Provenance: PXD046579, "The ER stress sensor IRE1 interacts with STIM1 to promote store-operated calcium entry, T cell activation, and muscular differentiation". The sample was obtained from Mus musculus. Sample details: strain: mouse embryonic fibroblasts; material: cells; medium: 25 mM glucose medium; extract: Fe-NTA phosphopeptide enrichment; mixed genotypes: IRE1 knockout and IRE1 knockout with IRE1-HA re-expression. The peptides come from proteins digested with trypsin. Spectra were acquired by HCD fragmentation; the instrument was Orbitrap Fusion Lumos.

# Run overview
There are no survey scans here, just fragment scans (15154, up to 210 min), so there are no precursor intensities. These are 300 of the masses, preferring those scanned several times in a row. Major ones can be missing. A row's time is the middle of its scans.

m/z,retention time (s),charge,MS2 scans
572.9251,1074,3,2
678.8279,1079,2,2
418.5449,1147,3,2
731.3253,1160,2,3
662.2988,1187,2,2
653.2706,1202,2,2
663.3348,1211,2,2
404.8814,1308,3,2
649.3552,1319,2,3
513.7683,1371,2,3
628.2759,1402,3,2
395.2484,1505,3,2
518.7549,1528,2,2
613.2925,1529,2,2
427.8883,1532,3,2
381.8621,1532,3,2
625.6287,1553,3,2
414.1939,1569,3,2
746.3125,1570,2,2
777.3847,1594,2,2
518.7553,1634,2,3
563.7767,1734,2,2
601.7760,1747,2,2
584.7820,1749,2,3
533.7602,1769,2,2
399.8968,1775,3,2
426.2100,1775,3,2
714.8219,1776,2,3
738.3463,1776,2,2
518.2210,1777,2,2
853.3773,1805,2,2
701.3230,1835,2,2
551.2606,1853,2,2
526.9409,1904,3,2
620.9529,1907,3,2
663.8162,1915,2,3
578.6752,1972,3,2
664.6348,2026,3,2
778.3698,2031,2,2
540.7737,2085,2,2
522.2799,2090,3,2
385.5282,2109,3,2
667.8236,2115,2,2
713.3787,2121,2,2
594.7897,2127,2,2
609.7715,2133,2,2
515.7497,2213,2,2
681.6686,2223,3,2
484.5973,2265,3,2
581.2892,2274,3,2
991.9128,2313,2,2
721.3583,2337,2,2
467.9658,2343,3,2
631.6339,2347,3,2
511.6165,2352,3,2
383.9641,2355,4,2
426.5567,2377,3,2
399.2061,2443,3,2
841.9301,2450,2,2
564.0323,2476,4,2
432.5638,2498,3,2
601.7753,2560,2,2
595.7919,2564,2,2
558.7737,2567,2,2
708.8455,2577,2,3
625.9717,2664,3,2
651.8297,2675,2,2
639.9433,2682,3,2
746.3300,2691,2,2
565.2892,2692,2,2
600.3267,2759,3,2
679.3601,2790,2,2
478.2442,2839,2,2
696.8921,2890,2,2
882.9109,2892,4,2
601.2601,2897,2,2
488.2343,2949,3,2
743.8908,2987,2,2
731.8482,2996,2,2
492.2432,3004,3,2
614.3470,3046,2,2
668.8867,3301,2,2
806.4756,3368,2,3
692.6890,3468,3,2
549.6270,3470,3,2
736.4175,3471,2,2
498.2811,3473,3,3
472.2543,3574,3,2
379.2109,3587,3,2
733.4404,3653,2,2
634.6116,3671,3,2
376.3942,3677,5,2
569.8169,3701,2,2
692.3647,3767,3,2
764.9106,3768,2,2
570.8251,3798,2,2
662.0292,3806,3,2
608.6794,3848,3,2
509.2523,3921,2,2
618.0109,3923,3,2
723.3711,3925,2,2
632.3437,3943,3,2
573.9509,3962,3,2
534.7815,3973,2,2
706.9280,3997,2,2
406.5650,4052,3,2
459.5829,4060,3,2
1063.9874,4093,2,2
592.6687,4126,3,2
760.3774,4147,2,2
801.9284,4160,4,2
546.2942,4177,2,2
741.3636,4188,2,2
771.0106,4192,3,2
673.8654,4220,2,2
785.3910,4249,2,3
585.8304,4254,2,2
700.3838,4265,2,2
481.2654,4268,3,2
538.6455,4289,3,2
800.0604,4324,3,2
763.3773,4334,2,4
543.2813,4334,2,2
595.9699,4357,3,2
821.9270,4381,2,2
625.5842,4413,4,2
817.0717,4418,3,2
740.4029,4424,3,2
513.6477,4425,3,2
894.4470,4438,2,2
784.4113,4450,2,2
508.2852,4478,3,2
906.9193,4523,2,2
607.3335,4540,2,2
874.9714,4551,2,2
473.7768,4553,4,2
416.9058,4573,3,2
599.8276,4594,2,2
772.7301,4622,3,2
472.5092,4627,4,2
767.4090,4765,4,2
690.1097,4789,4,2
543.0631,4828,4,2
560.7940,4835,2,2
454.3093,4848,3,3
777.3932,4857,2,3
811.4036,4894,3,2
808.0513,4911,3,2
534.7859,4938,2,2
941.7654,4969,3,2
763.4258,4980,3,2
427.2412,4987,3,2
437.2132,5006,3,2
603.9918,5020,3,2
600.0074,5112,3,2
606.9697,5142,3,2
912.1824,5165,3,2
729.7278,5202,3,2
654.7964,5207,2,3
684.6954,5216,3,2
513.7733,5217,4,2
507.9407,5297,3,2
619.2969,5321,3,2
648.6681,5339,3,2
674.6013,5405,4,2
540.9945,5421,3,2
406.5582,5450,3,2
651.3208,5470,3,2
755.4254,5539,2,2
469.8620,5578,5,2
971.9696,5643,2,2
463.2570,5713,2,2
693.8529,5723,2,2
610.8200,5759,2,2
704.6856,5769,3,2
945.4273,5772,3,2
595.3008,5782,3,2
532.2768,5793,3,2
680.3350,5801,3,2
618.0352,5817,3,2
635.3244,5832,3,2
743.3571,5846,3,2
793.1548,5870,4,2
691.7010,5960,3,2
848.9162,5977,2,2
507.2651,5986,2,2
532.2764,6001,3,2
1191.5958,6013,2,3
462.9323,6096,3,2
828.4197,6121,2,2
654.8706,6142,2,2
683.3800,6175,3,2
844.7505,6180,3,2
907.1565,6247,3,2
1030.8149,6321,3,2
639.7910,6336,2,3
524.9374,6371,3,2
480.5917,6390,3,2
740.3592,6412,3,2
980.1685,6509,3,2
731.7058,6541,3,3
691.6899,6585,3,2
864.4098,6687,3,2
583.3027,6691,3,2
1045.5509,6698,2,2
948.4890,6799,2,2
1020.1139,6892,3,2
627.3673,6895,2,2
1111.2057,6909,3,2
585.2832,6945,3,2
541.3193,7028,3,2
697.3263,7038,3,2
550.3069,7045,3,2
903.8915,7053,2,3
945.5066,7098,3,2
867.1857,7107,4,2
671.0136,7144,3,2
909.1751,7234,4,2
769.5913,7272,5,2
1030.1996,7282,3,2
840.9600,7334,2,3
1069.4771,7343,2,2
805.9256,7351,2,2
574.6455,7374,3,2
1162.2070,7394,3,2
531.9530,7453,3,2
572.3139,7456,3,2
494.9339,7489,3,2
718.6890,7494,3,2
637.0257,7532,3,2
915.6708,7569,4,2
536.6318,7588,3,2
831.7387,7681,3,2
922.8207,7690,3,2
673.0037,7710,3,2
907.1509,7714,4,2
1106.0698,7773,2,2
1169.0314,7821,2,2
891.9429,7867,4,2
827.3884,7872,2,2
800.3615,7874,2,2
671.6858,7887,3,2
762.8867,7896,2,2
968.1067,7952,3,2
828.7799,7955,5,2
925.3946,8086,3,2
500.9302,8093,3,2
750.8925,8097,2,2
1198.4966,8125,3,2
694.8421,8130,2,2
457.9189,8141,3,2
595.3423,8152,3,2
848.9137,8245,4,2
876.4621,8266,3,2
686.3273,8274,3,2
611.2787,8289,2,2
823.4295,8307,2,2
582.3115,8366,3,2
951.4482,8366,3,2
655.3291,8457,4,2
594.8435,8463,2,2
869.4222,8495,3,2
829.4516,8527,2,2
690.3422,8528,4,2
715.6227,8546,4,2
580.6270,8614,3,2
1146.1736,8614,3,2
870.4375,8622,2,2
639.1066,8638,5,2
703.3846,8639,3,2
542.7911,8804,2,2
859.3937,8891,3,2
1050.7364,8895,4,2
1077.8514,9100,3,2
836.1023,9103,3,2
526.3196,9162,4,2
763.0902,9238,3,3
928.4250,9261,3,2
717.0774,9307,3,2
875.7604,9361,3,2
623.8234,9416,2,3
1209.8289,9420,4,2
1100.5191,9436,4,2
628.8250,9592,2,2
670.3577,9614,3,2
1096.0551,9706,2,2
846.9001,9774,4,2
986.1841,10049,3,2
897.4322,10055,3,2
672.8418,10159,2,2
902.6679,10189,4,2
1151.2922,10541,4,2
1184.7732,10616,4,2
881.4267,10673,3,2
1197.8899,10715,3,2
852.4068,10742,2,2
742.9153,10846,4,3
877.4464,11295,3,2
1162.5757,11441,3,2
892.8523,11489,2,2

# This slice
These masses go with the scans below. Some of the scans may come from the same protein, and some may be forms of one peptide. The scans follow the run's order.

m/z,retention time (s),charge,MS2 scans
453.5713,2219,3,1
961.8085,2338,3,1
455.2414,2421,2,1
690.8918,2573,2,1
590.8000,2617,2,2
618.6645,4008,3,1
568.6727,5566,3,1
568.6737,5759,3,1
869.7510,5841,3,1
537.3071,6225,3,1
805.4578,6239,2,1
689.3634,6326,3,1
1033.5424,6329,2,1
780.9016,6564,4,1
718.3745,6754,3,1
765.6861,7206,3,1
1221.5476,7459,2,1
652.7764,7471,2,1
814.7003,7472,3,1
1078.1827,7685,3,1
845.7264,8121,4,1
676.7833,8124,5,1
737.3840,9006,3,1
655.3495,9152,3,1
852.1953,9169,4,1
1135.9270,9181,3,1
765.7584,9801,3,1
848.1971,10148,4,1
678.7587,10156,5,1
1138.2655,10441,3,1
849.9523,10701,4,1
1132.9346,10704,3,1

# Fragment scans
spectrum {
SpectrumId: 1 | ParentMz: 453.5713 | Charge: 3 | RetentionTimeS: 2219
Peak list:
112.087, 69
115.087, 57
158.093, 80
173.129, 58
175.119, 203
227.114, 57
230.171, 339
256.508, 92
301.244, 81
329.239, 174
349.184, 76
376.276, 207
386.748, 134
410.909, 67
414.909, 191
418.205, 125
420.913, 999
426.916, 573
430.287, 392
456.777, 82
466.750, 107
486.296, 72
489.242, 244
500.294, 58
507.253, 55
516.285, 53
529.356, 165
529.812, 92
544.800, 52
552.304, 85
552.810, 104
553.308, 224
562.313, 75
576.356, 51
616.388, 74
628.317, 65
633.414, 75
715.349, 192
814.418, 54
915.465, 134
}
Best hit: [TMT6plex]-VTVSRAS[Phospho]SSR - 95%
Source protein: Lamin-B1 (Lmnb1, P14733)
Fragment assignments: 175.12 is y1, 349.18 is y3, 329.24 is b1, 430.29 is b2, 529.36 is b3, 616.39 is b4, 386.75 is b5²⁺, 158.09 is y1-NH3, 418.21 is y4-H3PO4, 489.24 is y5-H3PO4, 466.75 is y9-H3PO4²⁺, 456.78 is b7-H3PO4²⁺, 500.29 is b8-H3PO4²⁺, 301.24 is a1, 420.91 is precursor-H3PO4³⁺, 112.09 is imm. R-NH3, 230.17 is cleaved tag

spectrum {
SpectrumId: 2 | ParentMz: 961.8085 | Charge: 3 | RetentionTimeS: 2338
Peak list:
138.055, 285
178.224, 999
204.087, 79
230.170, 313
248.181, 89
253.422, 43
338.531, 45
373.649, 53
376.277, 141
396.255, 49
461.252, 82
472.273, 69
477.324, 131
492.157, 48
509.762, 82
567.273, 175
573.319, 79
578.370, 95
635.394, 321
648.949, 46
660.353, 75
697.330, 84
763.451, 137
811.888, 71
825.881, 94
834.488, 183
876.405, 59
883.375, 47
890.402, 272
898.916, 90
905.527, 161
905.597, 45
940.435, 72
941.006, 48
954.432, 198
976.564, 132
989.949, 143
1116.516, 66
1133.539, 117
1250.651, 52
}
Best hit: [TMT6plex]-QNTSSRDDSNSTQEQAAAQGTTK[TMT6plex] - 99%
Source protein: HIRA-interacting protein 3 (Hirip3, Q8BLH7)
Fragment assignments: 376.28 is y1, 477.32 is y2, 578.37 is y3, 635.39 is y4, 763.45 is y5, 834.49 is y6, 905.53 is y7, 976.56 is y8, 472.27 is b2, 573.32 is b3, 660.35 is b4, 509.76 is b7²⁺, 1133.54 is b8, 567.27 is b8²⁺, 825.88 is b13²⁺, 890.40 is b14²⁺, 954.43 is b15²⁺, 989.95 is b16²⁺, 1116.52 is b8-NH3, 230.17 is cleaved tag

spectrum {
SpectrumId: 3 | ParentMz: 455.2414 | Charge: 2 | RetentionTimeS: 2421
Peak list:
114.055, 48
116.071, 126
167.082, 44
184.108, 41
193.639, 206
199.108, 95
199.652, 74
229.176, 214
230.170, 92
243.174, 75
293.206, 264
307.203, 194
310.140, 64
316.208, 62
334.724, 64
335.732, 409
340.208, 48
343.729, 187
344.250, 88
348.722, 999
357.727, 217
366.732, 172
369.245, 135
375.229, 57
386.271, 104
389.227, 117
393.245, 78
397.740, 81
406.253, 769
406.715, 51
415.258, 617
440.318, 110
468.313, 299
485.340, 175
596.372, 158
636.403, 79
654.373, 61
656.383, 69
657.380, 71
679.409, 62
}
Best hit: unknown

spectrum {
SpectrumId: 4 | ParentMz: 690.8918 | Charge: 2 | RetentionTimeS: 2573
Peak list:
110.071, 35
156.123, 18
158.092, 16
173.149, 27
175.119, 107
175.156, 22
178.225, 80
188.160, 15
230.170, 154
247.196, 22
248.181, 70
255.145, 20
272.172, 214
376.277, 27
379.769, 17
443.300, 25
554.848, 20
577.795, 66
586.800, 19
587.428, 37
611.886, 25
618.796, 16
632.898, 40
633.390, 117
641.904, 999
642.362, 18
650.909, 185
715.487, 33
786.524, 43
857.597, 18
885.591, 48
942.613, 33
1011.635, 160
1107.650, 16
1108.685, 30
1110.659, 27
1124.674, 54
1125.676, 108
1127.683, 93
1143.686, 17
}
Best hit: [TMT6plex]-K[TMT6plex]QAVGS[Phospho]PR - 99%
Source protein: E3 ubiquitin-protein ligase SHPRH (Shprh, Q7TPQ3)
Fragment assignments: 175.12 is y1, 272.17 is y2, 587.43 is b1, 715.49 is b2, 786.52 is b3, 885.59 is b4, 443.30 is b4²⁺, 942.61 is b5, 158.09 is y1-NH3, 255.15 is y2-NH3, 1011.64 is b6-H3PO4, 1108.69 is b7-H3PO4, 554.85 is b7-H3PO4²⁺, 857.60 is a4, 641.90 is precursor-H3PO4²⁺, 230.17 is cleaved tag

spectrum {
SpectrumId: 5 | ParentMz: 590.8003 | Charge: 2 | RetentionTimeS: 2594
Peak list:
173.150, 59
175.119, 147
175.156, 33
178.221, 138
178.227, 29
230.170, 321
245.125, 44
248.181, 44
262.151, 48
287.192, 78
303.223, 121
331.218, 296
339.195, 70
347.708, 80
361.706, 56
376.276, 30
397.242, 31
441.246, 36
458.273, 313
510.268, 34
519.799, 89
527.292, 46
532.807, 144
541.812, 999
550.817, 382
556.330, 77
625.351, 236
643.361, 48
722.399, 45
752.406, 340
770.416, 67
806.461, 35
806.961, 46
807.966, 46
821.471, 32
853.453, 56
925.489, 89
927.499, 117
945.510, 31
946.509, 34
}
Best hit: [TMT6plex]-TPQS[Phospho]PVSR - 99%
Source protein: FH1/FH2 domain-containing protein 1 (Fhod1, Q6P9Q4)
Fragment assignments: 175.12 is y1, 262.15 is y2, 458.27 is y4, 331.22 is b1, 556.33 is b3, 245.13 is y2-NH3, 441.25 is y4-NH3, 527.29 is y5-H3PO4, 752.41 is y7-H3PO4, 625.35 is b4-H3PO4, 722.40 is b5-H3PO4, 821.47 is b6-H3PO4, 303.22 is a1, 541.81 is precursor-H3PO4²⁺, 230.17 is cleaved tag

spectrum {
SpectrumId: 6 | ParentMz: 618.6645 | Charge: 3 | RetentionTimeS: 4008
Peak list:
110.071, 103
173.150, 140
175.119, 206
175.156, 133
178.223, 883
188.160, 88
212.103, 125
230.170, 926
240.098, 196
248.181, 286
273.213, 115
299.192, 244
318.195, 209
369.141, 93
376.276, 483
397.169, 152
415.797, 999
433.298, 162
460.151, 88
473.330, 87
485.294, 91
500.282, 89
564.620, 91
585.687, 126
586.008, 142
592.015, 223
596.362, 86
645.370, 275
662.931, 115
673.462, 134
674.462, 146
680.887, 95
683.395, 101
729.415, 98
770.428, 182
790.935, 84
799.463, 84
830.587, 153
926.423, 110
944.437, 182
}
Best hit: [TMT6plex]-S[Phospho]PAPC[Carbamidomethyl]SDPK[TMT6plex]K[TMT6plex] - 99%
Source protein: HIRA-interacting protein 3 (Hirip3, Q8BLH7)
Fragment assignments: 376.28 is y1, 830.59 is y3, 415.80 is y3²⁺, 645.37 is y7²⁺, 680.89 is y8²⁺, 729.42 is y9²⁺, 397.17 is b1, 926.42 is b7-H3PO4, 586.01 is precursor-H3PO4³⁺, 460.15 is int(PC[Carbamidomethyl]SD), 230.17 is cleaved tag

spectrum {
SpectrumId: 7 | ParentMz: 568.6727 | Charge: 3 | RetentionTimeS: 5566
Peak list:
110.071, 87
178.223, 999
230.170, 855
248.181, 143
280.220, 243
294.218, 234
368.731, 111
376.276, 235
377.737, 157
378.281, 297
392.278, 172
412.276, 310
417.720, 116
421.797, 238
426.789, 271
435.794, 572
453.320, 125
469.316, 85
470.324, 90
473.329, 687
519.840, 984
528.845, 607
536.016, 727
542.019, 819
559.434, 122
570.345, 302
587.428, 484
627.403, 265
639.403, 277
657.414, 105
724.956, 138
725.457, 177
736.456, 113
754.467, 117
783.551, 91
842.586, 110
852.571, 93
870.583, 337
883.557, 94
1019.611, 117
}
Best hit: [TMT6plex]-K[TMT6plex]PVSPPS[Phospho]PK[TMT6plex] - 65%; else [TMT6plex]-K[TMT6plex]PVS[Phospho]PPSPK[TMT6plex] - 30%
Same sequence; the site is what is uncertain.
Source protein: FH1/FH2 domain-containing protein 1 (Fhod1, Q6P9Q4)
Fragment assignments under the best match: 376.28 is y1, 473.33 is y2, 417.72 is y5²⁺, 587.43 is b1, 294.22 is b1²⁺, 783.55 is b3, 392.28 is b3²⁺, 870.58 is b4, 435.79 is b4²⁺, 639.40 is y4-H3PO4, 736.46 is y5-H3PO4, 368.73 is y5-H3PO4²⁺, 1019.61 is y8-H3PO4, 852.57 is b4-H2O, 426.79 is b4-H2O²⁺, 559.43 is a1, 842.59 is a4, 536.02 is precursor-H3PO4³⁺, 230.17 is cleaved tag

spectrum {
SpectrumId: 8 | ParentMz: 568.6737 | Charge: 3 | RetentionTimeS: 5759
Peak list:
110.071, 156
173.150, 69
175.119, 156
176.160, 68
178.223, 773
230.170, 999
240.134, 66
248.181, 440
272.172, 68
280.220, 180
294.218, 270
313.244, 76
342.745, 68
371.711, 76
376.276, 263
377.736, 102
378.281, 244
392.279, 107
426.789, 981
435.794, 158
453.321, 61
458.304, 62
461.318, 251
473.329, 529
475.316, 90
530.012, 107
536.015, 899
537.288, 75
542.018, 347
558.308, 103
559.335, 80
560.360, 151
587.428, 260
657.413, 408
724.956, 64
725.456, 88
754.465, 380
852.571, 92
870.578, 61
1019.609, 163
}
Best hit: [TMT6plex]-K[TMT6plex]PVS[Phospho]PPSPK[TMT6plex] - 99%
Source protein: FH1/FH2 domain-containing protein 1 (Fhod1, Q6P9Q4)
Fragment assignments: 376.28 is y1, 473.33 is y2, 560.36 is y3, 657.41 is y4, 754.47 is y5, 377.74 is y5²⁺, 587.43 is b1, 294.22 is b1²⁺, 342.75 is b2²⁺, 392.28 is b3²⁺, 272.17 is y3-NH3²⁺, 1019.61 is y8-H3PO4, 852.57 is b4-H3PO4, 426.79 is b4-H3PO4²⁺, 475.32 is b5-H3PO4²⁺, 536.02 is precursor-H3PO4³⁺, 230.17 is cleaved tag

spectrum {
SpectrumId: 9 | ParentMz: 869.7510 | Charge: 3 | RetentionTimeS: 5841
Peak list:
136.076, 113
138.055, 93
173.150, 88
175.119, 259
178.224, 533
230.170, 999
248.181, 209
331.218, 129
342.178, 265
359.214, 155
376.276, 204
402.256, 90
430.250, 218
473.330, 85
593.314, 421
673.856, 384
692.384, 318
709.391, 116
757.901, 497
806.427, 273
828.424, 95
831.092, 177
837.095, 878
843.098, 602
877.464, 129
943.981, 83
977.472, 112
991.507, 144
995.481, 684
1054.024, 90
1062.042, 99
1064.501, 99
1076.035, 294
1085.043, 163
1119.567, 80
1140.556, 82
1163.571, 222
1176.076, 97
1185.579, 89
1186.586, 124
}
Best hit: [TMT6plex]-EAYVNANQARVS[Phospho]PSTSYTPSR - 99%
Source protein: Mini-chromosome maintenance complex-binding protein (Mcmbp, Q8R3C0)
Fragment assignments: 175.12 is y1, 995.48 is y9, 359.21 is b1, 430.25 is b2, 593.31 is b3, 692.38 is b4, 806.43 is b5, 877.46 is b6, 991.51 is b7, 1119.57 is b8, 673.86 is b10²⁺, 342.18 is y3-NH3, 977.47 is y9-H2O, 1064.50 is y10-H3PO4, 1163.57 is y11-H3PO4, 757.90 is b12-H3PO4²⁺, 943.98 is b16-H3PO4²⁺, 1076.04 is b18-H3PO4²⁺, 331.22 is a1, 402.26 is a2, 837.10 is precursor-H3PO4³⁺, 136.08 is imm. Y, 230.17 is cleaved tag

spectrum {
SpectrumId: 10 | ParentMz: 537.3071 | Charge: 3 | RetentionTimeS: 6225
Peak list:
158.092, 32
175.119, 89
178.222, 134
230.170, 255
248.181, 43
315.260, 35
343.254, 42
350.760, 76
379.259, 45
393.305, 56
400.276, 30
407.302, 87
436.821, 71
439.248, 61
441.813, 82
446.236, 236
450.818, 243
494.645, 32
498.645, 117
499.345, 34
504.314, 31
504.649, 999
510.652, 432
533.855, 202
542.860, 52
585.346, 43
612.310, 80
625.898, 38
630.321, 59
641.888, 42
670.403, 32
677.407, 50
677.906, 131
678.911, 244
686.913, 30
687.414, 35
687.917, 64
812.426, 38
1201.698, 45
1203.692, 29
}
Best hit: [TMT6plex]-LK[TMT6plex]LS[Phospho]PSPSSR - 55%; else [TMT6plex]-LK[TMT6plex]LSPS[Phospho]PSSR - 40%
Same sequence; the site is what is uncertain.
Source protein: Lamin-B1 (Lmnb1, P14733) (or a close relative)
Fragment assignments under the best match: 175.12 is y1, 446.24 is y4, 630.32 is y6, 343.25 is b1, 350.76 is b2²⁺, 407.30 is b3²⁺, 158.09 is y1-NH3, 612.31 is y6-H2O, 812.43 is y8-H3PO4, 585.35 is y9-H3PO4²⁺, 441.81 is b4-H3PO4²⁺, 533.86 is b6-H3PO4²⁺, 625.90 is b8-H3PO4²⁺, 315.26 is a1, 504.65 is precursor-H3PO4³⁺, 230.17 is cleaved tag

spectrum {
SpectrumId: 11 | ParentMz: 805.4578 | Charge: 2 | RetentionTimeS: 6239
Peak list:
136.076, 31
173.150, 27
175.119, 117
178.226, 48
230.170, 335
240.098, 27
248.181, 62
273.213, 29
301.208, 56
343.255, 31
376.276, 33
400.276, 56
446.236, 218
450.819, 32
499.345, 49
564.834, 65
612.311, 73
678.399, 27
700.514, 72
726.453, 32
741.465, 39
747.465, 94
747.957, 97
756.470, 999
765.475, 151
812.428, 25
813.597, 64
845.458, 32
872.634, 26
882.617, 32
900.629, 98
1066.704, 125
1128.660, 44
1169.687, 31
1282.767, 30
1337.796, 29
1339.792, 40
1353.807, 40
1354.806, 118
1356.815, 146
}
Best hit: [TMT6plex]-LK[TMT6plex]LSPS[Phospho]PSSR - 99%
Source protein: Lamin-B1 (Lmnb1, P14733) (or a close relative)
Fragment assignments: 175.12 is y1, 446.24 is y4, 343.26 is b1, 700.51 is b2, 813.60 is b3, 900.63 is b4, 499.35 is b5²⁺, 612.31 is y6-H3PO4, 812.43 is y8-H3PO4, 1169.69 is y9-H3PO4, 882.62 is b4-H2O, 1066.70 is b6-H3PO4, 872.63 is a4, 756.47 is precursor-H3PO4²⁺, 230.17 is cleaved tag

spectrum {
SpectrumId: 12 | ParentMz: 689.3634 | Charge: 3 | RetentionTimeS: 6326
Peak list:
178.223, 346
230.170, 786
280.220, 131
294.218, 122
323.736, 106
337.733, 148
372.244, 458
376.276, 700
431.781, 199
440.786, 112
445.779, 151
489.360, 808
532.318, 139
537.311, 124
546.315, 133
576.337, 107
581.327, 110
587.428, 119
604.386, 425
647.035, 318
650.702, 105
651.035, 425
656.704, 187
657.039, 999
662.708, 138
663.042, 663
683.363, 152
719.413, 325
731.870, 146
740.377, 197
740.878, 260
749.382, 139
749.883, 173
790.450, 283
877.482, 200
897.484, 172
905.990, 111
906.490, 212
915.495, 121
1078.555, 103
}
Best hit: [TMT6plex]-K[TMT6plex]SS[Phospho]FSNSADDIK[TMT6plex] - 95%
Source protein: Chromobox protein homolog 5 (Cbx5, Q61686)
Fragment assignments: 376.28 is y1, 489.36 is y2, 604.39 is y3, 719.41 is y4, 790.45 is y5, 877.48 is y6, 1078.56 is y8, 587.43 is b1, 294.22 is b1²⁺, 337.73 is b2²⁺, 372.24 is b3-H3PO4²⁺, 445.78 is b4-H3PO4²⁺, 546.32 is b6-H3PO4²⁺, 740.38 is b10-H3PO4²⁺, 656.70 is precursor-H3PO4³⁺, 683.36 is precursor-H2O³⁺, 230.17 is cleaved tag, 740.88 is b10-H3PO4²⁺+i

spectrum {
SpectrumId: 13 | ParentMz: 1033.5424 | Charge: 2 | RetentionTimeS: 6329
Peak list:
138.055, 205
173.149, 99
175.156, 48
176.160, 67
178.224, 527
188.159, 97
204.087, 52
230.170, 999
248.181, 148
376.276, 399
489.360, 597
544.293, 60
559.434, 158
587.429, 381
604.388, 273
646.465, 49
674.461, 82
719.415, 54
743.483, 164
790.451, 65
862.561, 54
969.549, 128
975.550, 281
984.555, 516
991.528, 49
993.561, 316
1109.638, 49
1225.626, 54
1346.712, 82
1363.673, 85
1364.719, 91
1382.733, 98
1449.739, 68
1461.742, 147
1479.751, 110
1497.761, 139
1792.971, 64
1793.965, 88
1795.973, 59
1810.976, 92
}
The same neutral mass as scan 12, in a different charge state and at about the same time. Recurring here: that scan's b1, y1, y2, y3, y4 and y5.
Best hit: [TMT6plex]-K[TMT6plex]SS[Phospho]FSNSADDIK[TMT6plex] - 95%
Source protein: Chromobox protein homolog 5 (Cbx5, Q61686)
Fragment assignments: 376.28 is y1, 489.36 is y2, 604.39 is y3, 719.42 is y4, 790.45 is y5, 991.53 is y7, 1225.63 is y9, 587.43 is b1, 674.46 is b2, 743.48 is b3-H3PO4, 1364.72 is b9-H3PO4, 1479.75 is b10-H3PO4, 559.43 is a1, 646.47 is a2, 984.56 is precursor-H3PO4²⁺, 230.17 is cleaved tag

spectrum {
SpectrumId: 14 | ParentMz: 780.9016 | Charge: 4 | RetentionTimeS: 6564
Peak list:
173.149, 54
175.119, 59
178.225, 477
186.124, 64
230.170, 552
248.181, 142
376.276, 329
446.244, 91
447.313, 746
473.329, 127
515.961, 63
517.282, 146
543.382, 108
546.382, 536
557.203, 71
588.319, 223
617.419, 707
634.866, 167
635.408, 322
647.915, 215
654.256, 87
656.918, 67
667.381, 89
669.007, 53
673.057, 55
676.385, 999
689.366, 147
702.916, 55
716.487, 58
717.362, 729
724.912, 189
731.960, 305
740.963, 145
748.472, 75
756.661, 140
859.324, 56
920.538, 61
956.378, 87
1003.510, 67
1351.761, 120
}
Best hit: [TMT6plex]-SEAAEPPK[TMT6plex]T[Phospho]PPPSC[Carbamidomethyl]DSTNVAVAK[TMT6plex] - 99%
Source protein: N-lysine methyltransferase KMT5A (Kmt5a, Q2YDW7)
Fragment assignments: 376.28 is y1, 447.31 is y2, 546.38 is y3, 617.42 is y4, 716.49 is y5, 446.24 is b2, 517.28 is b3, 588.32 is b4, 717.36 is b5, 634.87 is b8²⁺, 1351.76 is b9-H3PO4, 676.39 is b9-H3PO4²⁺, 724.91 is b10-H3PO4²⁺, 689.37 is a5, 557.20 is int(PPSC[Carbamidomethyl]D), 654.26 is int(PPPSC[Carbamidomethyl]D), 230.17 is cleaved tag

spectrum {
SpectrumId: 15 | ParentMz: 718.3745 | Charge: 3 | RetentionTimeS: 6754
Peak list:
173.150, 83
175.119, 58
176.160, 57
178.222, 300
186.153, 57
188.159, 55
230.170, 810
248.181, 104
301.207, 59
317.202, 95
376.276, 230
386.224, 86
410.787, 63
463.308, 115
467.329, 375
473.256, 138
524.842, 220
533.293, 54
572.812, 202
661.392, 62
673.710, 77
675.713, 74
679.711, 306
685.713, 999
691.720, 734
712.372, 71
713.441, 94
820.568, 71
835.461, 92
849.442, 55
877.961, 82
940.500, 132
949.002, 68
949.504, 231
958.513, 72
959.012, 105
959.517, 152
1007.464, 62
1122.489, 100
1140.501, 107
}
Best hit: [TMT6plex]-SS[Phospho]FSNSADDIK[TMT6plex]SK[TMT6plex] - 95%
Source protein: Chromobox protein homolog 5 (Cbx5, Q61686)
Fragment assignments: 376.28 is y1, 463.31 is y2, 820.57 is y3, 410.79 is y3²⁺, 467.33 is y4²⁺, 524.84 is y5²⁺, 661.39 is y8²⁺, 835.46 is y11²⁺, 317.20 is b1, 386.22 is b2-H3PO4, 533.29 is b3-H3PO4, 1007.46 is b8-H3PO4, 1122.49 is b9-H3PO4, 685.71 is precursor-H3PO4³⁺, 712.37 is precursor-H2O³⁺, 230.17 is cleaved tag

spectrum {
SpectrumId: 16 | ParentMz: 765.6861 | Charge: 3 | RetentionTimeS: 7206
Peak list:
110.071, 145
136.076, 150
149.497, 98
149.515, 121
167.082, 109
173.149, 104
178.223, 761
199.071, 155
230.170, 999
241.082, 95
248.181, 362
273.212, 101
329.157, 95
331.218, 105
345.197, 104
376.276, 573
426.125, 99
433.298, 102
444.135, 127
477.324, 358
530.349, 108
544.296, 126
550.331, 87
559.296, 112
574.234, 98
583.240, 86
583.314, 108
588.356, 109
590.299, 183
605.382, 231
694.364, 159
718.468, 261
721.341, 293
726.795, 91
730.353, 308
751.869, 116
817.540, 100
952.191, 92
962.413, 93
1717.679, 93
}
Best hit: [TMT6plex]-DSGTMGS[Phospho]DSDESVIQTK[TMT6plex] - 70%; else [TMT6plex]-DSGTMGSDS[Phospho]DESVIQTK[TMT6plex] - 15%; else [TMT6plex]-DSGTMGSDSDES[Phospho]VIQTK[TMT6plex] - 15%
Same sequence; the site is what is uncertain.
Source protein: Interferon-induced helicase C domain-containing protein 1 (Ifih1, Q8R5F7)
Fragment assignments under the best match: 376.28 is y1, 477.32 is y2, 605.38 is y3, 718.47 is y4, 817.54 is y5, 345.20 is b1, 590.30 is b4, 721.34 is b5, 588.36 is y3-NH3, 962.41 is b8-H3PO4, 230.17 is cleaved tag

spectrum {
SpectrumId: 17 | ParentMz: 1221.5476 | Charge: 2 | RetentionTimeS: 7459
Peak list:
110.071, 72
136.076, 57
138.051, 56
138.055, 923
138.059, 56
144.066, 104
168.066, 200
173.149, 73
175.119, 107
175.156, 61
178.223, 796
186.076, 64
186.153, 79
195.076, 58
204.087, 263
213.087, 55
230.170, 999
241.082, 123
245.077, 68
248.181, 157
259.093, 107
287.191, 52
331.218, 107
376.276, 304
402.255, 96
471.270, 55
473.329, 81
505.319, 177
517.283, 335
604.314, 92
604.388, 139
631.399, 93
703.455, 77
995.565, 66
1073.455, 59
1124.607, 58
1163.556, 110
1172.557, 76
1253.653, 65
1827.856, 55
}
Best hit: [TMT6plex]-TADSS[Phospho]SSEDEEEYVVEK[TMT6plex] - 50%; else [TMT6plex]-TADSSS[Phospho]SEDEEEYVVEK[TMT6plex] - 25%; else [TMT6plex]-TADSSSS[Phospho]EDEEEYVVEK[TMT6plex] - 15%
Same sequence; the site is what is uncertain.
Source protein: Chromobox protein homolog 5 (Cbx5, Q61686)
Fragment assignments under the best match: 376.28 is y1, 505.32 is y2, 604.39 is y3, 703.46 is y4, 995.57 is y6, 1124.61 is y7, 1253.65 is y8, 331.22 is b1, 402.26 is b2, 517.28 is b3, 604.31 is b4, 1172.56 is precursor-H3PO4²⁺, 136.08 is imm. Y, 230.17 is cleaved tag

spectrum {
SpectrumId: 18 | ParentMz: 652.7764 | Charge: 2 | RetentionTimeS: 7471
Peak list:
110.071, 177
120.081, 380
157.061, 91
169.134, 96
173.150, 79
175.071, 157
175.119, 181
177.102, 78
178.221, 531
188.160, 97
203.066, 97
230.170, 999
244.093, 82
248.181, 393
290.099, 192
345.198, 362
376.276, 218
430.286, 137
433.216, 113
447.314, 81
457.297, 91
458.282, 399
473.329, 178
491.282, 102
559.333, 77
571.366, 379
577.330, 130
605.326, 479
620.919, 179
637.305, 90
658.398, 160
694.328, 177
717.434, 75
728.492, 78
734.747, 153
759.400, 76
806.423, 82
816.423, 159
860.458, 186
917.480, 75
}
Best hit: [TMT6plex]-DIISSDGDS[Phospho]S - 65%; else [TMT6plex]-DIISSDGDSS[Phospho] - 35%
Same sequence; the site is what is uncertain.
Source protein: HIRA-interacting protein 3 (Hirip3, Q8BLH7)
Fragment assignments under the best match: 345.20 is b1, 458.28 is b2, 571.37 is b3, 658.40 is b4, 860.46 is b6, 917.48 is b7, 175.07 is y2-H3PO4, 290.10 is y3-H3PO4, 430.29 is a2, 230.17 is cleaved tag

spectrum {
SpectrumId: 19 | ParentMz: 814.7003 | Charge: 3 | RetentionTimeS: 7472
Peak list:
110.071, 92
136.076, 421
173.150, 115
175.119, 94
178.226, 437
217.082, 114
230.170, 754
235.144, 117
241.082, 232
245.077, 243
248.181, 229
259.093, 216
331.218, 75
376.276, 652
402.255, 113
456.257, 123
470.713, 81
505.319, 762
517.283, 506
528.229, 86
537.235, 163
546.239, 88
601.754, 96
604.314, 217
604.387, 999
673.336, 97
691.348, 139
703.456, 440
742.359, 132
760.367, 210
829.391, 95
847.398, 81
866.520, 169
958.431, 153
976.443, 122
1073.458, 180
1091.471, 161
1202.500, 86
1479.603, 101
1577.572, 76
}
Best hit: [TMT6plex]-TADSSS[Phospho]SEDEEEYVVEK[TMT6plex] - 55%; else [TMT6plex]-TADSSSS[Phospho]EDEEEYVVEK[TMT6plex] - 40%
Same sequence; the site is what is uncertain.
Source protein: Chromobox protein homolog 5 (Cbx5, Q61686)
Fragment assignments under the best match: 376.28 is y1, 505.32 is y2, 604.39 is y3, 703.46 is y4, 866.52 is y5, 331.22 is b1, 402.26 is b2, 517.28 is b3, 604.31 is b4, 691.35 is b5, 673.34 is b5-H2O, 760.37 is b6-H3PO4, 847.40 is b7-H3PO4, 976.44 is b8-H3PO4, 1091.47 is b9-H3PO4, 217.08 is int(SE), 241.08 is int(EE-H2O), 245.08 is int(ED), 259.09 is int(EE), 136.08 is imm. Y, 230.17 is cleaved tag

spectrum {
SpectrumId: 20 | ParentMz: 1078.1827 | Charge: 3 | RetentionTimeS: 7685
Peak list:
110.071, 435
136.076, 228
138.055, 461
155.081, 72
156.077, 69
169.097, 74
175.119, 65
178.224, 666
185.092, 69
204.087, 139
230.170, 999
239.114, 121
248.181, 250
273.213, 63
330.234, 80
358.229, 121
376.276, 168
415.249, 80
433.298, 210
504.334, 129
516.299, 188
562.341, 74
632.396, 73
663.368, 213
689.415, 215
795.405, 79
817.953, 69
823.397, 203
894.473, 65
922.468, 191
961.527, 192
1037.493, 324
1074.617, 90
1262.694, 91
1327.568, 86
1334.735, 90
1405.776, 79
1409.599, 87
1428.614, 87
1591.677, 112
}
Best hit: [TMT6plex]-QGTFC[Carbamidomethyl]VDC[Carbamidomethyl]ETYHTAASTLGSQGQAGK[TMT6plex] - 99%
Source protein: Mediator of RNA polymerase II transcription subunit 20 (Med20, Q9R0X0)
Fragment assignments: 376.28 is y1, 433.30 is y2, 504.33 is y3, 632.40 is y4, 689.42 is y5, 961.53 is y8, 1074.62 is y9, 1262.69 is y11, 358.23 is b1, 415.25 is b2, 516.30 is b3, 663.37 is b4, 823.40 is b5, 922.47 is b6, 1037.49 is b7, 894.47 is y16-H2O²⁺, 1409.60 is b10-H2O, 330.23 is a1, 795.41 is a5, 239.11 is int(HT), 110.07 is imm. H, 136.08 is imm. Y, 230.17 is cleaved tag

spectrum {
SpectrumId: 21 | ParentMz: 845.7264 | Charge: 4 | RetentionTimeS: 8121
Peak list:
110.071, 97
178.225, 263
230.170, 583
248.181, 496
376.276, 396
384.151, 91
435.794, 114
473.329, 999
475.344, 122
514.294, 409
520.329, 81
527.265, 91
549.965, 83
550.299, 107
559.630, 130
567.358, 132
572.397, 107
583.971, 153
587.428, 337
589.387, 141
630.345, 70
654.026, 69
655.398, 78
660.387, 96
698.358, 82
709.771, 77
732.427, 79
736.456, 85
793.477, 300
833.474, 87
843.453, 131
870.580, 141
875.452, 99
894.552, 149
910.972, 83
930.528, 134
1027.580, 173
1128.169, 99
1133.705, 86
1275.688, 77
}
Against scan 8, this peptide measures about 1675.88 Da heavier. The peaks in common include that scan's b1, y1 and y2.
Best hit: [TMT6plex]-K[TMT6plex]PVSPPS[Phospho]PK[TMT6plex]AEPIQEPPTC[Carbamidomethyl]VPK[TMT6plex] - 99%
Source protein: FH1/FH2 domain-containing protein 1 (Fhod1, Q6P9Q4)
Fragment assignments: 376.28 is y1, 473.33 is y2, 572.40 is y3, 732.43 is y4, 833.47 is y5, 930.53 is y6, 1027.58 is y7, 514.29 is y7²⁺, 587.43 is b1, 870.58 is b4, 435.79 is b4²⁺, 1133.71 is b7-H3PO4, 567.36 is b7-H3PO4²⁺, 894.55 is b11-H3PO4²⁺, 1128.17 is b15-H3PO4²⁺, 655.40 is int(PK[TMT6plex]AE), 230.17 is cleaved tag

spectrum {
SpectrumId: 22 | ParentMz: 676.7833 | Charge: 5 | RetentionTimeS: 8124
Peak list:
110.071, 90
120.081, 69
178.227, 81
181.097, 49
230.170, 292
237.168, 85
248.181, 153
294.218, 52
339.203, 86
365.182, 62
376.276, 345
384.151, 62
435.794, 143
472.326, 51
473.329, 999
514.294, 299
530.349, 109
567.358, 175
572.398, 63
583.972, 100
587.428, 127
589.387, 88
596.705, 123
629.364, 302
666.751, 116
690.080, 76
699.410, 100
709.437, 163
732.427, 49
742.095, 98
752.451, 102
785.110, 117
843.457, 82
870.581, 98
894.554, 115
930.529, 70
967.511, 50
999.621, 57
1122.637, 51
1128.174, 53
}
The same neutral mass as scan 21, in a different charge state and at about the same time. The peaks in common include that scan's b4, b4²⁺, y1, y2, y3, y4, y6 and y7²⁺.
Best hit: [TMT6plex]-K[TMT6plex]PVSPPS[Phospho]PK[TMT6plex]AEPIQEPPTC[Carbamidomethyl]VPK[TMT6plex] - 99%
Source protein: FH1/FH2 domain-containing protein 1 (Fhod1, Q6P9Q4)
Fragment assignments: 376.28 is y1, 473.33 is y2, 237.17 is y2²⁺, 572.40 is y3, 732.43 is y4, 930.53 is y6, 514.29 is y7²⁺, 587.43 is b1, 294.22 is b1²⁺, 870.58 is b4, 435.79 is b4²⁺, 629.36 is b11³⁺, 699.41 is b13³⁺, 742.10 is b14³⁺, 785.11 is b15³⁺, 567.36 is b7-H3PO4²⁺, 894.55 is b11-H3PO4²⁺, 999.62 is b13-H3PO4²⁺, 1128.17 is b15-H3PO4²⁺, 339.20 is int(PIQ), 752.45 is int(PK[TMT6plex]AEP), 230.17 is cleaved tag

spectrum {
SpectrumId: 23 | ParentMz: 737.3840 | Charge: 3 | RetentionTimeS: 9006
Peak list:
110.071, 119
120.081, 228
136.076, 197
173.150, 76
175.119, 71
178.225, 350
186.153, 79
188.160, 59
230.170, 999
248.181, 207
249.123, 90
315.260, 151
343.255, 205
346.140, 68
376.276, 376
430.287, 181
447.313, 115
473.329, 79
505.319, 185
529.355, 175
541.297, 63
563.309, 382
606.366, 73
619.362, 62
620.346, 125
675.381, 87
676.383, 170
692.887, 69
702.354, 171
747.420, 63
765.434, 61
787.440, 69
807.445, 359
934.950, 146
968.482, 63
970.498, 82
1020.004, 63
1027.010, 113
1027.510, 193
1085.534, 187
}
Best hit: [TMT6plex]-ISVYDYDTFTRDEK[TMT6plex] - 99%
Source protein: Myoferlin (Myof, Q69ZN7)
Fragment assignments: 376.28 is y1, 505.32 is y2, 620.35 is y3, 563.31 is y7²⁺, 702.35 is y9²⁺, 343.26 is b1, 430.29 is b2, 529.36 is b3, 807.45 is b5, 1085.53 is b7, 315.26 is a1, 249.12 is int(TF), 120.08 is imm. F, 136.08 is imm. Y, 230.17 is cleaved tag

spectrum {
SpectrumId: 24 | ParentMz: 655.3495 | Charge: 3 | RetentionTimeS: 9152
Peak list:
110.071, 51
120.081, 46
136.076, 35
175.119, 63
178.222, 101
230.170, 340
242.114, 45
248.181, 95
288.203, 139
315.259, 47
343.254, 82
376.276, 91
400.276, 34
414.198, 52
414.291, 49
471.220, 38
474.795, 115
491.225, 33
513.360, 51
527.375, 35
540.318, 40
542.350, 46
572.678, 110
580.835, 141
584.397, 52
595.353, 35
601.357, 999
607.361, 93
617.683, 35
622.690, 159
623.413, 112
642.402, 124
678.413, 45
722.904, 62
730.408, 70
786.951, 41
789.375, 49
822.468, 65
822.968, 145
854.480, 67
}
Best hit: [TMT6plex]-LALDM[Oxidation]EIS[Phospho]AYRK[TMT6plex] - 98%
Source protein: Lamin-B1 (Lmnb1, P14733) (or a close relative)
Fragment assignments: 376.28 is y1, 343.25 is b1, 414.29 is b2, 527.38 is b3, 642.40 is b4, 678.41 is y3-NH3, 474.80 is y6-H3PO4²⁺, 854.48 is b6-CH4SO, 315.26 is a1, 622.69 is precursor-H3PO4³⁺, 136.08 is imm. Y, 230.17 is cleaved tag

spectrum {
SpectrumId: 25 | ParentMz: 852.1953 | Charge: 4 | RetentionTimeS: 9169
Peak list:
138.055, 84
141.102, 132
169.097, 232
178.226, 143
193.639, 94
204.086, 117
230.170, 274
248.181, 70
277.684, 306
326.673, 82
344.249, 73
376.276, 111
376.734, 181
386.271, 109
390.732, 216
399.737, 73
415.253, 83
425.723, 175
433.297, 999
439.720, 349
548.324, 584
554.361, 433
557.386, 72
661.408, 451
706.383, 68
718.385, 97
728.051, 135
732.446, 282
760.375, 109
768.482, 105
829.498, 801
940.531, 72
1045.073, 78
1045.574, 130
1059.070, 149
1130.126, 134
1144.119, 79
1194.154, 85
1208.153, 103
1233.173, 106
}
Best hit: [TMT6plex]-RVS[Phospho]PEPELQLRPYQM[Oxidation]EVAQPALDGK[TMT6plex] - 90%
Source protein: Interferon-induced helicase C domain-containing protein 1 (Ifih1, Q8R5F7)
Fragment assignments: 376.28 is y1, 433.30 is y2, 548.32 is y3, 661.41 is y4, 732.45 is y5, 829.50 is y6, 415.25 is y6²⁺, 386.27 is b1, 193.64 is b1²⁺, 326.67 is b3²⁺, 439.72 is b5²⁺, 760.38 is b16³⁺, 940.53 is y7-NH3, 554.36 is b3-H3PO4, 277.68 is b3-H3PO4²⁺, 390.73 is b5-H3PO4²⁺, 141.10 is int(PA-CO), 169.10 is int(PA), 230.17 is cleaved tag

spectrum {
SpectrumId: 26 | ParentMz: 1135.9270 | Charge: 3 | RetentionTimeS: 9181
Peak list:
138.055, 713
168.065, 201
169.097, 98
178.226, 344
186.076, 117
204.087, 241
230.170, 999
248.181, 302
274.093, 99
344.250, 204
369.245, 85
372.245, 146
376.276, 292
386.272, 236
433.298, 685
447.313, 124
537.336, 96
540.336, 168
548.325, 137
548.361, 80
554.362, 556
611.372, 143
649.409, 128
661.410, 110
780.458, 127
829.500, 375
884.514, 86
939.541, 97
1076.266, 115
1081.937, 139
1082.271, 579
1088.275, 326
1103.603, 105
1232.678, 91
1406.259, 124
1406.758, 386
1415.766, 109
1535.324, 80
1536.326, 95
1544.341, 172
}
The same neutral mass as scan 25, in a different charge state and at about the same time. Recurring here: that scan's b1, y1, y2, y3, y4 and y6.
Best hit: [TMT6plex]-RVS[Phospho]PEPELQLRPYQM[Oxidation]EVAQPALDGK[TMT6plex] - 90%
Source protein: Interferon-induced helicase C domain-containing protein 1 (Ifih1, Q8R5F7)
Fragment assignments: 376.28 is y1, 433.30 is y2, 548.33 is y3, 661.41 is y4, 829.50 is y6, 386.27 is b1, 939.54 is y7-H2O, 554.36 is b3-H3PO4, 780.46 is b5-H3PO4, 230.17 is cleaved tag

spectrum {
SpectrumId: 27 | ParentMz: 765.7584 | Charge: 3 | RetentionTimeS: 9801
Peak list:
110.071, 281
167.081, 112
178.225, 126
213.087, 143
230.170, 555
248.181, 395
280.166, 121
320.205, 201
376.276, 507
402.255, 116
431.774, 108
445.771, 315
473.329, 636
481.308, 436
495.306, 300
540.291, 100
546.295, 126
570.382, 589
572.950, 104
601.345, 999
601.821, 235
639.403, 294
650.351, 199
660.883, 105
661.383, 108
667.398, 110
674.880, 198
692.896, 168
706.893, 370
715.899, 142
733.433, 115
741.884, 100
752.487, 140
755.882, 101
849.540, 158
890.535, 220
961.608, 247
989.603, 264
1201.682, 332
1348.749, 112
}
Best hit: [TMT6plex]-SK[TMT6plex]ESVPDFPLS[Phospho]PPK[TMT6plex] - 99%
Source protein: Stathmin (Stmn1, P54227)
Fragment assignments: 376.28 is y1, 473.33 is y2, 570.38 is y3, 402.26 is b3²⁺, 890.54 is b4, 445.77 is b4²⁺, 989.60 is b5, 495.31 is b5²⁺, 1201.68 is b7, 601.35 is b7²⁺, 1348.75 is b8, 674.88 is b8²⁺, 639.40 is y4-H3PO4, 320.21 is y4-H3PO4²⁺, 752.49 is y5-H3PO4, 849.54 is y6-H3PO4, 961.61 is a5, 213.09 is int(PD), 230.17 is cleaved tag

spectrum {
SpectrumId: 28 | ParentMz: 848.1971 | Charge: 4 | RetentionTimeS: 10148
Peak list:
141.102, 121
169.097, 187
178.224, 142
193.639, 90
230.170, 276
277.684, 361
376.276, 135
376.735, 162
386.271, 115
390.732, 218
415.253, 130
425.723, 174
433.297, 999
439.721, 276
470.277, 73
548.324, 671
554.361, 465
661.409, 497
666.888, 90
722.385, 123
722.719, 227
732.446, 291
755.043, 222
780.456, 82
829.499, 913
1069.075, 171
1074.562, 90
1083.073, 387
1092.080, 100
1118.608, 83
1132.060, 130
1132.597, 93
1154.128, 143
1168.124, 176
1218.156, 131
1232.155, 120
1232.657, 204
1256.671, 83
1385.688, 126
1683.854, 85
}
Against scan 25, the neutral mass is about 15.99 Da lighter. Recurring here: that scan's b5²⁺, y1, y2, y3, y4, y5, y6 and y6²⁺. Moved by the same mass, divided by the ion's charge: that scan's b16³⁺ to 755.04.
Best hit: [TMT6plex]-RVS[Phospho]PEPELQLRPYQMEVAQPALDGK[TMT6plex] - 99%
Source protein: Interferon-induced helicase C domain-containing protein 1 (Ifih1, Q8R5F7)
Fragment assignments: 376.28 is y1, 433.30 is y2, 548.32 is y3, 661.41 is y4, 732.45 is y5, 829.50 is y6, 415.25 is y6²⁺, 1256.67 is y20²⁺, 386.27 is b1, 193.64 is b1²⁺, 439.72 is b5²⁺, 1132.06 is b16²⁺, 755.04 is b16³⁺, 470.28 is y7-H2O²⁺, 554.36 is b3-H3PO4, 277.68 is b3-H3PO4²⁺, 780.46 is b5-H3PO4, 390.73 is b5-H3PO4²⁺, 1083.07 is b16-H3PO4²⁺, 1132.60 is b17-H3PO4²⁺, 1168.12 is b18-H3PO4²⁺, 1232.16 is b19-H3PO4²⁺, 141.10 is int(PA-CO), 169.10 is int(PA), 230.17 is cleaved tag, 1232.66 is b19-H3PO4²⁺+i

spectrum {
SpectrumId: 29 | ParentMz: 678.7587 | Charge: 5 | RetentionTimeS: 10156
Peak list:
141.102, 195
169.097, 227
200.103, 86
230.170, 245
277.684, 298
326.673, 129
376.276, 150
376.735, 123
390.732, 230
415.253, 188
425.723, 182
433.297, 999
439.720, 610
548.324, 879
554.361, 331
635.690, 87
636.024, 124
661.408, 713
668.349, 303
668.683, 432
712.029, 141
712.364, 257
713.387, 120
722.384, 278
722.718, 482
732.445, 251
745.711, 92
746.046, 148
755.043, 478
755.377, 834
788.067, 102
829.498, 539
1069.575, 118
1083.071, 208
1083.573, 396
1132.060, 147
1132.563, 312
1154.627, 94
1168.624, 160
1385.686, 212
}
The same neutral mass as scan 28, at another charge and at about the same time. Recurring here: that scan's b16³⁺, y1, y2, y3, y4, y5, y6 and y6²⁺.
Best hit: [TMT6plex]-RVS[Phospho]PEPELQLRPYQMEVAQPALDGK[TMT6plex] - 99%
Source protein: Interferon-induced helicase C domain-containing protein 1 (Ifih1, Q8R5F7)
Fragment assignments: 376.28 is y1, 433.30 is y2, 548.32 is y3, 661.41 is y4, 732.45 is y5, 829.50 is y6, 415.25 is y6²⁺, 326.67 is b3²⁺, 439.72 is b5²⁺, 668.35 is b14³⁺, 712.03 is b15³⁺, 1132.06 is b16²⁺, 755.04 is b16³⁺, 788.07 is b17³⁺, 554.36 is b3-H3PO4, 277.68 is b3-H3PO4²⁺, 390.73 is b5-H3PO4²⁺, 1083.07 is b16-H3PO4²⁺, 141.10 is int(PA-CO), 169.10 is int(PA), 200.10 is int(AQ), 230.17 is cleaved tag, 668.68 is b14³⁺+i, 712.36 is b15³⁺+i, 755.38 is b16³⁺+i, 1083.57 is b16-H3PO4²⁺+i, 1132.56 is b16²⁺+i

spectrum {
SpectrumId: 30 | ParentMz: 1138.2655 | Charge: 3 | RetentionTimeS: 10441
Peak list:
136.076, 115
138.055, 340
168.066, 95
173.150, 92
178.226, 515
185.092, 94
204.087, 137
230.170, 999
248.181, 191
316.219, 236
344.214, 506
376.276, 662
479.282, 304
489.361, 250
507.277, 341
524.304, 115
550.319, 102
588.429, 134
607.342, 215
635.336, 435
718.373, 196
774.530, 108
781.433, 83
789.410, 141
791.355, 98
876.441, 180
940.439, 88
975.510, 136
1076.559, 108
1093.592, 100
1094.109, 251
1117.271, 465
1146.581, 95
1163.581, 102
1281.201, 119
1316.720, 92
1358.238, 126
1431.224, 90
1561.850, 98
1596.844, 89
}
Best hit: [TMT6plex]-NYQM[Oxidation]ASVTSPSLVVEC[Carbamidomethyl]GGERVESVVIK[TMT6plex] - 90%
Source protein: Myoferlin (Myof, Q69ZN7)
Fragment assignments: 376.28 is y1, 489.36 is y2, 588.43 is y3, 774.53 is y5, 1561.85 is y12, 781.43 is y12²⁺, 344.21 is b1, 507.28 is b2, 635.34 is b3, 940.44 is b6, 718.37 is b4-CH4SO, 789.41 is b5-CH4SO, 876.44 is b6-CH4SO, 975.51 is b7-CH4SO, 1076.56 is b8-CH4SO, 316.22 is a1, 479.28 is a2, 607.34 is a3, 185.09 is int(SP), 136.08 is imm. Y, 230.17 is cleaved tag

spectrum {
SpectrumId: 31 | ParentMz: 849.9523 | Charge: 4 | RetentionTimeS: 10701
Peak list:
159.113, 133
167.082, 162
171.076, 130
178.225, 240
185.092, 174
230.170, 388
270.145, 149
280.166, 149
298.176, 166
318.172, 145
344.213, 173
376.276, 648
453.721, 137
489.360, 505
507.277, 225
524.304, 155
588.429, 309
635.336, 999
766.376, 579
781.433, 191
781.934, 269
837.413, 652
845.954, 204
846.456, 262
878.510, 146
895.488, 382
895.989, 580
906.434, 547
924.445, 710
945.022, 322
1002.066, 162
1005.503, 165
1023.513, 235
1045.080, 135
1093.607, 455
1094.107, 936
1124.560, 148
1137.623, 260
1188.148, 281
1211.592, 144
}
Against scan 30, this peptide measures about 15.99 Da lighter. The peaks in common include that scan's b1, b2, b3, y1, y2, y3 and y12²⁺. Shifted by that mass: scan 30's b6 to 924.45.
Best hit: [TMT6plex]-NYQMASVTSPSLVVEC[Carbamidomethyl]GGERVESVVIK[TMT6plex] - 99%
Source protein: Myoferlin (Myof, Q69ZN7)
Fragment assignments: 376.28 is y1, 489.36 is y2, 588.43 is y3, 781.43 is y12²⁺, 845.95 is y13²⁺, 895.49 is y14²⁺, 945.02 is y15²⁺, 1045.08 is y17²⁺, 1093.61 is y18²⁺, 344.21 is b1, 507.28 is b2, 635.34 is b3, 766.38 is b4, 837.41 is b5, 924.45 is b6, 1023.51 is b7, 1124.56 is b8, 1211.59 is b9, 906.43 is b6-H2O, 1005.50 is b7-H2O, 167.08 is int(SP-H2O), 185.09 is int(SP), 280.17 is int(PSL-H2O), 298.18 is int(PSL), 230.17 is cleaved tag, 781.93 is y12²⁺+i, 846.46 is y13²⁺+i, 895.99 is y14²⁺+i, 1094.11 is y18²⁺+i

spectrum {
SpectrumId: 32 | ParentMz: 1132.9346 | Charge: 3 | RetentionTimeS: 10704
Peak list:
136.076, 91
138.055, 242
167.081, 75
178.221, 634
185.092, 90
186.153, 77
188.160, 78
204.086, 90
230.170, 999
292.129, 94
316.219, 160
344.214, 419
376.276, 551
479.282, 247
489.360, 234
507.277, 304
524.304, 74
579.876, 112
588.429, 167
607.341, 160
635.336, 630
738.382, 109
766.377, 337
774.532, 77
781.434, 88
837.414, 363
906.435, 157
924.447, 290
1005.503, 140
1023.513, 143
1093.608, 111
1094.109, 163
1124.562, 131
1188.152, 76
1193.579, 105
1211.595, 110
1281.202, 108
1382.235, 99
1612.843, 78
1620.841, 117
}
The same neutral mass as scan 31, in a different charge state and at about the same time. Shared peaks include scan 31's b7, b8, b9, y1, y2, y3, y12²⁺ and y18²⁺.
Best hit: [TMT6plex]-NYQMASVTSPSLVVEC[Carbamidomethyl]GGERVESVVIK[TMT6plex] - 99%
Source protein: Myoferlin (Myof, Q69ZN7)
Fragment assignments: 376.28 is y1, 489.36 is y2, 588.43 is y3, 774.53 is y5, 579.88 is y8²⁺, 781.43 is y12²⁺, 1093.61 is y18²⁺, 344.21 is b1, 507.28 is b2, 635.34 is b3, 766.38 is b4, 837.41 is b5, 924.45 is b6, 1023.51 is b7, 1124.56 is b8, 1211.60 is b9, 906.44 is b6-H2O, 1005.50 is b7-H2O, 1193.58 is b9-H2O, 316.22 is a1, 479.28 is a2, 607.34 is a3, 738.38 is a4, 167.08 is int(SP-H2O), 185.09 is int(SP), 292.13 is int(YQ), 136.08 is imm. Y, 230.17 is cleaved tag, 1094.11 is y18²⁺+i

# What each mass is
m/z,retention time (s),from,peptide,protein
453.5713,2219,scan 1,[TMT6plex]-VTVSRAS[Phospho]SSR,Lmnb1
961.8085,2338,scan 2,[TMT6plex]-QNTSSRDDSNSTQEQAAAQGTTK[TMT6plex],Hirip3
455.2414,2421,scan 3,unassigned,-
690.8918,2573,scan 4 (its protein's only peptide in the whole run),[TMT6plex]-K[TMT6plex]QAVGS[Phospho]PR,Shprh (rests on one peptide)
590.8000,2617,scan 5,[TMT6plex]-TPQS[Phospho]PVSR,Fhod1
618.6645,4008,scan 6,[TMT6plex]-S[Phospho]PAPC[Carbamidomethyl]SDPK[TMT6plex]K[TMT6plex],Hirip3
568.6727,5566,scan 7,[TMT6plex]-K[TMT6plex]PVSPPS[Phospho]PK[TMT6plex] (site uncertain),Fhod1
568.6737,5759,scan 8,[TMT6plex]-K[TMT6plex]PVS[Phospho]PPSPK[TMT6plex],Fhod1
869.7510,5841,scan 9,[TMT6plex]-EAYVNANQARVS[Phospho]PSTSYTPSR,Mcmbp
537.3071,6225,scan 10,[TMT6plex]-LK[TMT6plex]LS[Phospho]PSPSSR (site uncertain),Lmnb1 (or a close relative)
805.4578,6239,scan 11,[TMT6plex]-LK[TMT6plex]LSPS[Phospho]PSSR,Lmnb1 (or a close relative)
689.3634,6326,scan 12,[TMT6plex]-K[TMT6plex]SS[Phospho]FSNSADDIK[TMT6plex],Cbx5
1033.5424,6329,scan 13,[TMT6plex]-K[TMT6plex]SS[Phospho]FSNSADDIK[TMT6plex],Cbx5
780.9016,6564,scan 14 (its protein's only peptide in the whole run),[TMT6plex]-SEAAEPPK[TMT6plex]T[Phospho]PPPSC[Carbamidomethyl]DSTNVAVAK[TMT6plex],Kmt5a (rests on one peptide)
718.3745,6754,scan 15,[TMT6plex]-SS[Phospho]FSNSADDIK[TMT6plex]SK[TMT6plex],Cbx5
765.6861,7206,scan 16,[TMT6plex]-DSGTMGS[Phospho]DSDESVIQTK[TMT6plex] (site uncertain),Ifih1
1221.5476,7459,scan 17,[TMT6plex]-TADSS[Phospho]SSEDEEEYVVEK[TMT6plex] (site uncertain),Cbx5
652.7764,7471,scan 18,[TMT6plex]-DIISSDGDS[Phospho]S (site uncertain),Hirip3
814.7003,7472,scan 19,[TMT6plex]-TADSSS[Phospho]SEDEEEYVVEK[TMT6plex] (site uncertain),Cbx5
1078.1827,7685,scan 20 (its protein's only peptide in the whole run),[TMT6plex]-QGTFC[Carbamidomethyl]VDC[Carbamidomethyl]ETYHTAASTLGSQGQAGK[TMT6plex],Med20 (rests on one peptide)
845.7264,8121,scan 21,[TMT6plex]-K[TMT6plex]PVSPPS[Phospho]PK[TMT6plex]AEPIQEPPTC[Carbamidomethyl]VPK[TMT6plex],Fhod1
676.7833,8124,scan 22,[TMT6plex]-K[TMT6plex]PVSPPS[Phospho]PK[TMT6plex]AEPIQEPPTC[Carbamidomethyl]VPK[TMT6plex],Fhod1
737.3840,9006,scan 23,[TMT6plex]-ISVYDYDTFTRDEK[TMT6plex],Myof
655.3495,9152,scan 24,[TMT6plex]-LALDM[Oxidation]EIS[Phospho]AYRK[TMT6plex],Lmnb1 (or a close relative)
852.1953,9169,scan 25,[TMT6plex]-RVS[Phospho]PEPELQLRPYQM[Oxidation]EVAQPALDGK[TMT6plex],Ifih1
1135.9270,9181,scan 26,[TMT6plex]-RVS[Phospho]PEPELQLRPYQM[Oxidation]EVAQPALDGK[TMT6plex],Ifih1
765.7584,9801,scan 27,[TMT6plex]-SK[TMT6plex]ESVPDFPLS[Phospho]PPK[TMT6plex],Stmn1
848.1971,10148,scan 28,[TMT6plex]-RVS[Phospho]PEPELQLRPYQMEVAQPALDGK[TMT6plex],Ifih1
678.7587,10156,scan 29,[TMT6plex]-RVS[Phospho]PEPELQLRPYQMEVAQPALDGK[TMT6plex],Ifih1
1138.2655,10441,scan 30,[TMT6plex]-NYQM[Oxidation]ASVTSPSLVVEC[Carbamidomethyl]GGERVESVVIK[TMT6plex],Myof
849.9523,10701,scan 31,[TMT6plex]-NYQMASVTSPSLVVEC[Carbamidomethyl]GGERVESVVIK[TMT6plex],Myof
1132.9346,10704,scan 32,[TMT6plex]-NYQMASVTSPSLVVEC[Carbamidomethyl]GGERVESVVIK[TMT6plex],Myof

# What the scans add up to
- Scans 1, 10, 11 and 24: 3 peptides of Lamin-B1 (Lmnb1, P14733). These scans cover residues 369-380 and 389-408 of its 588 residues. 2 of the peptides could also come from a close relative.
- Scans 2, 6 and 18: 3 peptides of HIRA-interacting protein 3 (Hirip3, Q8BLH7). These scans cover residues 80-89, 356-378 and 592-601 of its 601 residues.
- Scans 5, 7, 8, 21 and 22: 3 peptides of FH1/FH2 domain-containing protein 1 (Fhod1, Q6P9Q4). These scans cover residues 499-506 and 521-542 of its 1197 residues.
- Scans 12, 13, 15, 17 and 19: 3 peptides of Chromobox protein homolog 5 (Cbx5, Q61686). These scans cover residues 8-24 and 91-104 of its 191 residues.
- Scans 16, 25, 26, 28 and 29: 2 peptides of Interferon-induced helicase C domain-containing protein 1 (Ifih1, Q8R5F7). These scans cover residues 283-324 of its 1025 residues.
- Scans 23, 30, 31 and 32: 2 peptides of Myoferlin (Myof, Q69ZN7). These scans cover residues 1305-1331 and 1607-1620 of its 2048 residues.